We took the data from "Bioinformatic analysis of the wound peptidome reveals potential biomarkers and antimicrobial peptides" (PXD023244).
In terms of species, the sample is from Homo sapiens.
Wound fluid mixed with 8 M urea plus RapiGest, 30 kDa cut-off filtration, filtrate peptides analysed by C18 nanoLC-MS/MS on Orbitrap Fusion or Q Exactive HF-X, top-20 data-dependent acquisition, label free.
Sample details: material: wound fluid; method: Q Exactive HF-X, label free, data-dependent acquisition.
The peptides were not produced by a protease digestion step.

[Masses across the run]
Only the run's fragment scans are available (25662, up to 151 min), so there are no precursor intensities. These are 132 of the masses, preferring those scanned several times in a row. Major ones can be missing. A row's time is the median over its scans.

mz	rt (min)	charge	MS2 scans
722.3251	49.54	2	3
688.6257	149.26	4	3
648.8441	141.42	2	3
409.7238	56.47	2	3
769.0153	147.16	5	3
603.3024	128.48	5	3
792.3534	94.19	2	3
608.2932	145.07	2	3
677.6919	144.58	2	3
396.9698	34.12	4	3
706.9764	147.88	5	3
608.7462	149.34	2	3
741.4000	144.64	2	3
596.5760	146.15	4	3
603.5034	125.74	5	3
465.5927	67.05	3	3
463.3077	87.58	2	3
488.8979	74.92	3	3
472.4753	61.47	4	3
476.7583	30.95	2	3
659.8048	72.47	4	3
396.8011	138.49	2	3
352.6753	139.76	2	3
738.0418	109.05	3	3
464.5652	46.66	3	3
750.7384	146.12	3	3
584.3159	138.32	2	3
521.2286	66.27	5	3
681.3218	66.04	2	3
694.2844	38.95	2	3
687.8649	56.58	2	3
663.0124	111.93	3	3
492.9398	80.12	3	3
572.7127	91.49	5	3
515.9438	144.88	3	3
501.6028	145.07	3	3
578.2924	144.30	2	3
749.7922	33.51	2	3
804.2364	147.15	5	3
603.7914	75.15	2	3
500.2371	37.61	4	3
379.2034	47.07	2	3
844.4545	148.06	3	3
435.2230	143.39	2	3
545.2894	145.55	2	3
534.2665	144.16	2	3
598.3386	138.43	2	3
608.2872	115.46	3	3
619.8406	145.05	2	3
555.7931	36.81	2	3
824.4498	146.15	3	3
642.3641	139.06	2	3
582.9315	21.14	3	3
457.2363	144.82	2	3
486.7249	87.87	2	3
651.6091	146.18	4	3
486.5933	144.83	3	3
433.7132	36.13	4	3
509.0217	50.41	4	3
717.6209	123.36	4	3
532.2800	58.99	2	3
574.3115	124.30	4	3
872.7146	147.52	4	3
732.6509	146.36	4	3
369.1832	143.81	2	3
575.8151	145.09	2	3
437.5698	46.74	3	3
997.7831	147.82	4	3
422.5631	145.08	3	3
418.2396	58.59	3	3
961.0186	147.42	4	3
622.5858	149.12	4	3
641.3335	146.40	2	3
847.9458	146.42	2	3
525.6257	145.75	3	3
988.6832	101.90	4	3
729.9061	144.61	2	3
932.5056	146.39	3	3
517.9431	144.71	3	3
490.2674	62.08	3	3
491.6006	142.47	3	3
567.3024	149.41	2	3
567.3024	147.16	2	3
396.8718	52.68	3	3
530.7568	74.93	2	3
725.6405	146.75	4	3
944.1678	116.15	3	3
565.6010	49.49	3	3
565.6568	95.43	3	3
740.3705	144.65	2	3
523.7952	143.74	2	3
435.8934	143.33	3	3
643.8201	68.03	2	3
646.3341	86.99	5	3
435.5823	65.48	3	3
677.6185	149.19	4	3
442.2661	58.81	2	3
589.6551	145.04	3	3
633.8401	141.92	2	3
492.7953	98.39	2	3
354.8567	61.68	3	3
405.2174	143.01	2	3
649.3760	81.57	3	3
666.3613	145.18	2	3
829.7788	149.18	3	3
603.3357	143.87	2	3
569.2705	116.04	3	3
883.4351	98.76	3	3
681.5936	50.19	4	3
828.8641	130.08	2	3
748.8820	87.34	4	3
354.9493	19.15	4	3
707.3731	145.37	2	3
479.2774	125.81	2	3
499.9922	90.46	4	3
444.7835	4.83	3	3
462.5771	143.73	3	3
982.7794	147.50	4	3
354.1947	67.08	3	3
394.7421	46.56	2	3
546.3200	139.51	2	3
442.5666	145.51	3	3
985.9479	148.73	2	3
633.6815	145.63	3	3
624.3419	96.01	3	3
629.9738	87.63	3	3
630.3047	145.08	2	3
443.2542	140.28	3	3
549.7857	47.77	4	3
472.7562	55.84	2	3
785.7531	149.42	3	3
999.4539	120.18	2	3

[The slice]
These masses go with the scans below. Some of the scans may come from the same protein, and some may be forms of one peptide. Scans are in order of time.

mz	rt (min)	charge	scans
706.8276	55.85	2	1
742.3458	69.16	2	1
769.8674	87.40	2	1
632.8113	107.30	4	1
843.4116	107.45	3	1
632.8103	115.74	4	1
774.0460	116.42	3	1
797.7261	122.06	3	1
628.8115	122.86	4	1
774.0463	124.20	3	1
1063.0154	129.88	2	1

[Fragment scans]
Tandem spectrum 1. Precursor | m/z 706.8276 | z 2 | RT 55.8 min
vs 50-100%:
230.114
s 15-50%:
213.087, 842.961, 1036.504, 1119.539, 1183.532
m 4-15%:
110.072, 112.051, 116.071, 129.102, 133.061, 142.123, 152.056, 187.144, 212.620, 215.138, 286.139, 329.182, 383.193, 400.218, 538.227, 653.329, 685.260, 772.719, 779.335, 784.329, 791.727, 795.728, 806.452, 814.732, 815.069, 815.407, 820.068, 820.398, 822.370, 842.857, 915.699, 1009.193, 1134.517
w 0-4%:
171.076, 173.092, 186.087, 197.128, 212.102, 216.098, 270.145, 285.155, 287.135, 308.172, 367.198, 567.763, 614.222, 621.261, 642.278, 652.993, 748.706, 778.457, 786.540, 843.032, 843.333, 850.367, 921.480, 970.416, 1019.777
Sequence: LTNAVAHVDDM[+15.9949]PN [almost certain, 99%]
Source protein: Hemoglobin subunit alpha (HBA1, P69905) (or a close relative)
Assignments: 110.072 (H immonium), 133.061 (y1), 186.087 (int(NA)), 187.144 (a2), 197.128 (b2-H2O), 212.102 (y2-H2O), 213.087 (y2-NH3), 215.138 (b2), 216.098 (int(TN)), 230.114 (y2), 285.155 (int(NAV)), 287.135 (int(TNA)), 308.172 (int(VAH)), 329.182 (b3), 383.193 (b4-NH3), 400.218 (b4), 778.457 (a8), 779.335 (y7-CH4SO), 806.452 (b8), 843.333 (y7), 850.367 (y8-CH4SO), 921.480 (b9), 1036.504 (b10), 1119.539 (b11-CH4SO), 1134.517 (y11-CH4SO), 1183.532 (b11)

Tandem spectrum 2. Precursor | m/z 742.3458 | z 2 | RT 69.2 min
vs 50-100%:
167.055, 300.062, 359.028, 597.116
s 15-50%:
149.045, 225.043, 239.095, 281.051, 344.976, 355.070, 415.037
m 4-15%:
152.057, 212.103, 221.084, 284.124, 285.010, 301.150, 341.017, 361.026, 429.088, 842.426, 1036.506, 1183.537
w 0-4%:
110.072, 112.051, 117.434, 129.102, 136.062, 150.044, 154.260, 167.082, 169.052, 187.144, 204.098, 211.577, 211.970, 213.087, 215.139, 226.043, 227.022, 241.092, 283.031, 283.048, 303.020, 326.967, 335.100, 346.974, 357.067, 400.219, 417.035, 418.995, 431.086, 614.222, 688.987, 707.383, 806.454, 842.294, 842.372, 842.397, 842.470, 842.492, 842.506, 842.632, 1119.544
Relative to scan 1, the neutral mass is about 71.04 Da heavier. The peaks in common include that scan's b2, b4, b8, b10 and b11. Moved by the same mass: that scan's y1 to 204.098 (y2 here), y2 to 301.150 (y3 here).
Sequence: LTNAVAHVDDM[+15.9949]PNA [highly likely, 90%]
Source protein: Hemoglobin subunit alpha (HBA1, P69905) (or a close relative)
Assignments: 110.072 (H immonium), 187.144 (a2), 204.098 (y2), 215.139 (b2), 284.124 (y3-NH3), 301.150 (y3), 400.219 (b4), 707.383 (b7), 806.454 (b8), 1036.506 (b10), 1119.544 (b11-CH4SO), 1183.537 (b11)

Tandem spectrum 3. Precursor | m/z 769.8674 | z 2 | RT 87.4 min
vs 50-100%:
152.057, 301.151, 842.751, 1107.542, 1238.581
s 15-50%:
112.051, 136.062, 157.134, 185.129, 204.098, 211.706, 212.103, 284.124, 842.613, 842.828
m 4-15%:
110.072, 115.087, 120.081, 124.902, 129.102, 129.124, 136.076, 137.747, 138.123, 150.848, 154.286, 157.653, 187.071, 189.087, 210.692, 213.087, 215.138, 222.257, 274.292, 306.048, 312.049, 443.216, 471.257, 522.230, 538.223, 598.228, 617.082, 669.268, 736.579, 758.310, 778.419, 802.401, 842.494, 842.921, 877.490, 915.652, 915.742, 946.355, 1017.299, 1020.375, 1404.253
Relative to scan 2, the neutral mass is about 55.04 Da heavier. The peaks in common include scan 2's y2 and y3. Shifted by that mass: that scan's b11 to 1238.581 (b12 here).
Sequence: ALTNAVAHVDDMPNA [almost certain, 99%]
Source protein: Hemoglobin subunit alpha (HBA1, P69905) (or a close relative)
Assignments: 110.072 (H immonium), 157.134 (a2), 185.129 (b2), 187.071 (y2-NH3), 204.098 (y2), 284.124 (y3-NH3), 301.151 (y3), 471.257 (b5), 778.419 (b8), 877.490 (b9), 1107.542 (b11), 1238.581 (b12)

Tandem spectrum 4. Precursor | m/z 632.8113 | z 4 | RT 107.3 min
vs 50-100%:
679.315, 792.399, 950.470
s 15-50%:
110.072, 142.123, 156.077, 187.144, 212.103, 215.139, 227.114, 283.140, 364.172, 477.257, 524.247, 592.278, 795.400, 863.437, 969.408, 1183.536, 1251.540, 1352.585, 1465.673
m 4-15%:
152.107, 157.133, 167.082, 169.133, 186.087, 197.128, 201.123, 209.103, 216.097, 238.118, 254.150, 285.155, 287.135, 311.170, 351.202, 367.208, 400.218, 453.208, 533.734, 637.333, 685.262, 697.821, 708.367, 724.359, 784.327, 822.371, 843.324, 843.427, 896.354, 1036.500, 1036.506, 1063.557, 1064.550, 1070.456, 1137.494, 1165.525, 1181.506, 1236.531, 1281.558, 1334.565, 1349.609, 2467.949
Relative to scan 2, the neutral mass is about 1044.54 Da heavier. Recurring here: scan 2's b2, b4, b10 and b11.
Sequence: LTNAVAHVDDM[+15.9949]PNALSALSDLHAH [almost certain, 99%]
Source protein: Hemoglobin subunit alpha (HBA1, P69905) (or a close relative)
Assignments: 110.072 (H immonium), 156.077 (y1), 186.087 (int(NA)), 187.144 (a2), 197.128 (b2-H2O), 201.123 (int(LS)), 209.103 (y2-H2O), 212.103 (int(PN)), 215.139 (b2), 216.097 (int(TN)), 227.114 (y2), 283.140 (int(PNA)), 285.155 (int(NAV)), 287.135 (int(TNA)), 311.170 (b3-H2O), 364.172 (y3), 400.218 (b4), 453.208 (int(SDLH)), 477.257 (y4), 592.278 (y5), 679.315 (y6), 697.821 (b13^2), 792.399 (y7), 863.437 (y8), 950.470 (y9), 1036.506 (b10), 1063.557 (y10), 1165.525 (b11-H2O), 1183.536 (b11), 1465.673 (b14)

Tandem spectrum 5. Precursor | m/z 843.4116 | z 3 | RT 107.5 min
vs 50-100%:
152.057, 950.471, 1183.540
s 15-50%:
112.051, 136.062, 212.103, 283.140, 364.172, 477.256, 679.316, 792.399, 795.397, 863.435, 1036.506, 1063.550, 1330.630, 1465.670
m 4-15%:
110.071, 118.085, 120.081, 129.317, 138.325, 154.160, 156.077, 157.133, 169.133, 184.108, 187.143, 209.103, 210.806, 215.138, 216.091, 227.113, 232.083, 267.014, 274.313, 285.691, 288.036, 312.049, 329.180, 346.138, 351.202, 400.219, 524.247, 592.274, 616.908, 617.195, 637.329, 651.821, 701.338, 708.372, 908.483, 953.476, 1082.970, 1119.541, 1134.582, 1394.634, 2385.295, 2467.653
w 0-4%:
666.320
Same neutral mass as scan 4, at another charge and at about the same time. Recurring here: that scan's y2, y3, y4, y6, y7, y8, y9 and y10.
Sequence: LTNAVAHVDDM[+15.9949]PNALSALSDLHAH [almost certain, 99%]
Source protein: Hemoglobin subunit alpha (HBA1, P69905) (or a close relative)
Assignments: 110.071 (H immonium), 156.077 (y1), 184.108 (int(PN-CO)), 187.143 (a2), 209.103 (y2-H2O), 212.103 (int(PN)), 215.138 (b2), 227.113 (y2), 283.140 (int(PNA)), 329.180 (b3), 364.172 (y3), 400.219 (b4), 477.256 (y4), 679.316 (y6), 792.399 (y7), 863.435 (y8), 950.471 (y9), 1036.506 (b10), 1063.550 (y10), 1119.541 (b11-CH4SO), 1134.582 (y11), 1183.540 (b11), 1330.630 (b13-CH4SO), 1394.634 (b13), 1465.670 (b14)

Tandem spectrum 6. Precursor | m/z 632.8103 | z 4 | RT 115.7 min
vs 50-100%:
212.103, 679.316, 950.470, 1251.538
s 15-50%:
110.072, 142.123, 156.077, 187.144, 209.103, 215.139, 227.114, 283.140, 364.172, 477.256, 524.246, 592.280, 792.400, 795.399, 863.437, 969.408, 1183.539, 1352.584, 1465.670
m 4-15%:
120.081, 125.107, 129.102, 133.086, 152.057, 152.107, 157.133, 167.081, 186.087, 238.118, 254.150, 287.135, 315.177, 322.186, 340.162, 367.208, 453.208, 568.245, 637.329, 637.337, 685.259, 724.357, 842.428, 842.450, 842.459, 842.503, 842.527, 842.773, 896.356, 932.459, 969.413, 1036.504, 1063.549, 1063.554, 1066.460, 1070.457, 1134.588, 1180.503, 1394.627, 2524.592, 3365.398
The same neutral mass as scan 5, in a different charge state, but 8 min later. Recurring here: that scan's y3, y4, y6, y7, y8, y9, y10 and y11.
Sequence: LTNAVAHVDDM[+15.9949]PNALSALSDLHAH [almost certain, 99%]
Source protein: Hemoglobin subunit alpha (HBA1, P69905) (or a close relative)
Assignments: 110.072 (H immonium), 156.077 (y1), 186.087 (int(NA)), 187.144 (a2), 209.103 (y2-H2O), 212.103 (int(PN)), 215.139 (b2), 227.114 (y2), 283.140 (int(PNA)), 287.135 (int(TNA)), 322.186 (int(LHA)), 340.162 (y6^2), 364.172 (y3), 453.208 (int(SDLH)), 477.256 (y4), 592.280 (y5), 679.316 (y6), 792.400 (y7), 863.437 (y8), 932.459 (y9-H2O), 950.470 (y9), 1036.504 (b10), 1063.554 (y10), 1134.588 (y11), 1183.539 (b11), 1394.627 (b13), 1465.670 (b14)

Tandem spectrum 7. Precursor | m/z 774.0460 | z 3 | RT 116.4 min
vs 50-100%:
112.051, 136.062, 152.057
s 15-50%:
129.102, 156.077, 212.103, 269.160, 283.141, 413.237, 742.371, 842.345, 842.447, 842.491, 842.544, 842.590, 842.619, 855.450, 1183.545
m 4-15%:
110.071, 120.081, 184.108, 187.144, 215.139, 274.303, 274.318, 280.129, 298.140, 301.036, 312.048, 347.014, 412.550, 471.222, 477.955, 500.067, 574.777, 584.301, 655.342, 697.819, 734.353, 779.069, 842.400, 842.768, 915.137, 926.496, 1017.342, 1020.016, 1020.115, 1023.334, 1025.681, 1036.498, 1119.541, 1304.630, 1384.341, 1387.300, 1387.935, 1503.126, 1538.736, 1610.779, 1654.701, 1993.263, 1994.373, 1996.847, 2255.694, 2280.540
Against scan 6, the neutral mass is about 208.10 Da lighter. The peaks in common include scan 6's b2, b10, b11 and y1. Shifted by that mass: scan 6's y4 to 269.160 (y2 here), y6 to 471.222 (y4 here), y7 to 584.301 (y5 here), y8 to 655.342 (y6 here), y9 to 742.371 (y7 here).
Sequence: LTNAVAHVDDM[+15.9949]PNALSALSDLH [almost certain, 99%]
Source protein: Hemoglobin subunit alpha (HBA1, P69905) (or a close relative)
Assignments: 110.071 (H immonium), 156.077 (y1), 187.144 (a2), 215.139 (b2), 269.160 (y2), 283.141 (int(PNA)), 471.222 (y4), 584.301 (y5), 655.342 (y6), 697.819 (b13^2), 742.371 (y7), 855.450 (y8), 926.496 (y9), 1036.498 (b10), 1119.541 (b11-CH4SO), 1183.545 (b11)

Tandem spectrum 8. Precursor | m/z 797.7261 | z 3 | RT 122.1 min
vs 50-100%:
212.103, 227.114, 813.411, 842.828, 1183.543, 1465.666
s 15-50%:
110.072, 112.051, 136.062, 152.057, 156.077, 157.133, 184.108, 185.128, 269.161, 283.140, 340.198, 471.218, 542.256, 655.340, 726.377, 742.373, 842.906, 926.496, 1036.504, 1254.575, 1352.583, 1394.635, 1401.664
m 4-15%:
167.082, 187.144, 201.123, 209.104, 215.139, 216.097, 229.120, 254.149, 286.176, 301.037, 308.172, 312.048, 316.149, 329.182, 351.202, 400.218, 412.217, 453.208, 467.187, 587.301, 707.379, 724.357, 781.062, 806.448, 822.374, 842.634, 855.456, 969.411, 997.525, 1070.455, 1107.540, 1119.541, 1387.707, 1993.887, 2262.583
Compared with scan 7, this peptide measures about 71.04 Da heavier. Recurring here: scan 7's b2, b10 and b11. Shifted by that mass: that scan's y1 to 227.114 (y2 here), y2 to 340.198 (y3 here), y4 to 542.256 (y5 here), y5 to 655.340 (y6 here), y6 to 726.377 (y7 here).
Sequence: LTNAVAHVDDM[+15.9949]PNALSALSDLHA [almost certain, 99%]
Source protein: Hemoglobin subunit alpha (HBA1, P69905) (or a close relative)
Assignments: 110.072 (H immonium), 157.133 (int(AL-CO)), 184.108 (int(PN-CO)), 185.128 (int(AL)), 187.144 (a2), 201.123 (int(LS)), 209.104 (y2-H2O), 212.103 (int(PN)), 215.139 (b2), 216.097 (int(TN)), 227.114 (y2), 229.120 (int(DL)), 283.140 (int(PNA)), 308.172 (int(VAH)), 316.149 (int(LSD)), 329.182 (b3), 340.198 (y3), 400.218 (b4), 453.208 (int(SDLH)), 467.187 (int(HVDD)), 542.256 (y5), 655.340 (y6), 707.379 (b7), 726.377 (y7), 806.448 (b8), 813.411 (y8), 926.496 (y9), 997.525 (y10), 1036.504 (b10), 1119.541 (b11-CH4SO), 1183.543 (b11), 1394.635 (b13), 1465.666 (b14)

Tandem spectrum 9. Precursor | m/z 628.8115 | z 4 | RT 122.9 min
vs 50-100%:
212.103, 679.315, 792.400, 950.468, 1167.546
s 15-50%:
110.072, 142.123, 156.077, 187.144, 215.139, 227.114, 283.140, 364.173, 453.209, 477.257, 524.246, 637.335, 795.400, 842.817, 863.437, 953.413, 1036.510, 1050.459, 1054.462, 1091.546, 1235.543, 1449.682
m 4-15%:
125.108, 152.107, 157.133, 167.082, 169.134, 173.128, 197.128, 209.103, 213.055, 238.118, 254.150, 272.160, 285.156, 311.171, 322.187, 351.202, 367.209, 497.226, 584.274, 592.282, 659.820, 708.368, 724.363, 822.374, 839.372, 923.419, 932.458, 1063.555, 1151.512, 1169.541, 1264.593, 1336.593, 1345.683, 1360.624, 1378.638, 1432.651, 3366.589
Relative to scan 6, this peptide measures about 16.00 Da lighter. The peaks in common include scan 6's y3, y4, y5, y6, y7, y8, y9 and y10. Shifted by that mass: that scan's b11 to 1167.546, b13 to 1378.638, b14 to 1449.682.
Sequence: LTNAVAHVDDMPNALSALSDLHAH [almost certain, 99%]
Source protein: Hemoglobin subunit alpha (HBA1, P69905) (or a close relative)
Assignments: 110.072 (H immonium), 156.077 (y1), 187.144 (a2), 197.128 (b2-H2O), 209.103 (y2-H2O), 212.103 (int(PN)), 215.139 (b2), 227.114 (y2), 254.150 (int(ALS-H2O)), 272.160 (int(ALS)), 283.140 (int(PNA)), 285.156 (int(NAV)), 311.171 (b3-H2O), 322.187 (int(LHA)), 364.173 (y3), 453.209 (int(SDLH)), 477.257 (y4), 584.274 (b11^2), 592.282 (y5), 679.315 (y6), 792.400 (y7), 863.437 (y8), 932.458 (y9-H2O), 950.468 (y9), 1036.510 (b10), 1063.555 (y10), 1167.546 (b11), 1264.593 (b12), 1345.683 (y13), 1360.624 (b13-H2O), 1378.638 (b13), 1432.651 (b14-NH3), 1449.682 (b14)

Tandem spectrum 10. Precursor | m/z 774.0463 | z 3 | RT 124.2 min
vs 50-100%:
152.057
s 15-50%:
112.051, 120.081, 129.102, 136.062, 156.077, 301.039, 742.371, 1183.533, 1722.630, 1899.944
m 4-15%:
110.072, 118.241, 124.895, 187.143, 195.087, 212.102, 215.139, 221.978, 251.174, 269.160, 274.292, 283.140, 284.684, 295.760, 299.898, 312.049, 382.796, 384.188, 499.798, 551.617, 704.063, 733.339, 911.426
The same precursor as scan 7, but 8 min later. Shared peaks include scan 7's b2, b11, y1, y2 and y7.
Sequence: LTNAVAHVDDM[+15.9949]PNALSALSDLH [highly likely, 90%]
Source protein: Hemoglobin subunit alpha (HBA1, P69905) (or a close relative)
Assignments: 110.072 (H immonium), 156.077 (y1), 187.143 (a2), 215.139 (b2), 269.160 (y2), 283.140 (int(PNA)), 384.188 (y3), 733.339 (b14^2), 742.371 (y7), 911.426 (y17^2), 1183.533 (b11)

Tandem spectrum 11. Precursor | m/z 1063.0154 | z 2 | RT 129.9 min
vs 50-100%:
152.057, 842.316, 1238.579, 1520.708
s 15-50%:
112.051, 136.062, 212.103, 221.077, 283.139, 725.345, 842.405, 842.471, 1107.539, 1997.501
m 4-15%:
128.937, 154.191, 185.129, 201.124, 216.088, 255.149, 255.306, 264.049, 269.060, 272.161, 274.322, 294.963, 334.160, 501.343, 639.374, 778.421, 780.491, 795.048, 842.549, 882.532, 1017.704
Relative to scan 3, this peptide measures about 586.30 Da heavier. The peaks in common include that scan's b2, b8, b11 and b12.
Sequence: ALTNAVAHVDDMPNALSALSD [highly likely, 90%]
Source protein: Hemoglobin subunit alpha (HBA1, P69905) (or a close relative)
Assignments: 185.129 (b2), 221.077 (y2), 272.161 (int(ALS)), 283.139 (int(PNA)), 334.160 (y3), 725.345 (b14^2), 778.421 (b8), 1107.539 (b11), 1238.579 (b12), 1520.708 (b15)

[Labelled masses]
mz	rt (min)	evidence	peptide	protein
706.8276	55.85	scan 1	LTNAVAHVDDM[+15.9949]PN	HBA1 (or a close relative)
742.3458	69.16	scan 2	LTNAVAHVDDM[+15.9949]PNA	HBA1 (or a close relative)
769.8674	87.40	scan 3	ALTNAVAHVDDMPNA	HBA1 (or a close relative)
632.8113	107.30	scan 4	LTNAVAHVDDM[+15.9949]PNALSALSDLHAH	HBA1 (or a close relative)
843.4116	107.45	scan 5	LTNAVAHVDDM[+15.9949]PNALSALSDLHAH	HBA1 (or a close relative)
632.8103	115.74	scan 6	LTNAVAHVDDM[+15.9949]PNALSALSDLHAH	HBA1 (or a close relative)
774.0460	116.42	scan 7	LTNAVAHVDDM[+15.9949]PNALSALSDLH	HBA1 (or a close relative)
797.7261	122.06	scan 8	LTNAVAHVDDM[+15.9949]PNALSALSDLHA	HBA1 (or a close relative)
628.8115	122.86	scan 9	LTNAVAHVDDMPNALSALSDLHAH	HBA1 (or a close relative)
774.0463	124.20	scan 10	LTNAVAHVDDM[+15.9949]PNALSALSDLH	HBA1 (or a close relative)
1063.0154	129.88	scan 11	ALTNAVAHVDDMPNALSALSD	HBA1 (or a close relative)

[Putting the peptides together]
- Scans 1, 2, 3, 4, 5, 6, 7, 8, 9, 10 and 11: 7 peptides of Hemoglobin subunit alpha (HBA1, P69905). These scans cover residues 66-90 of its 142 residues.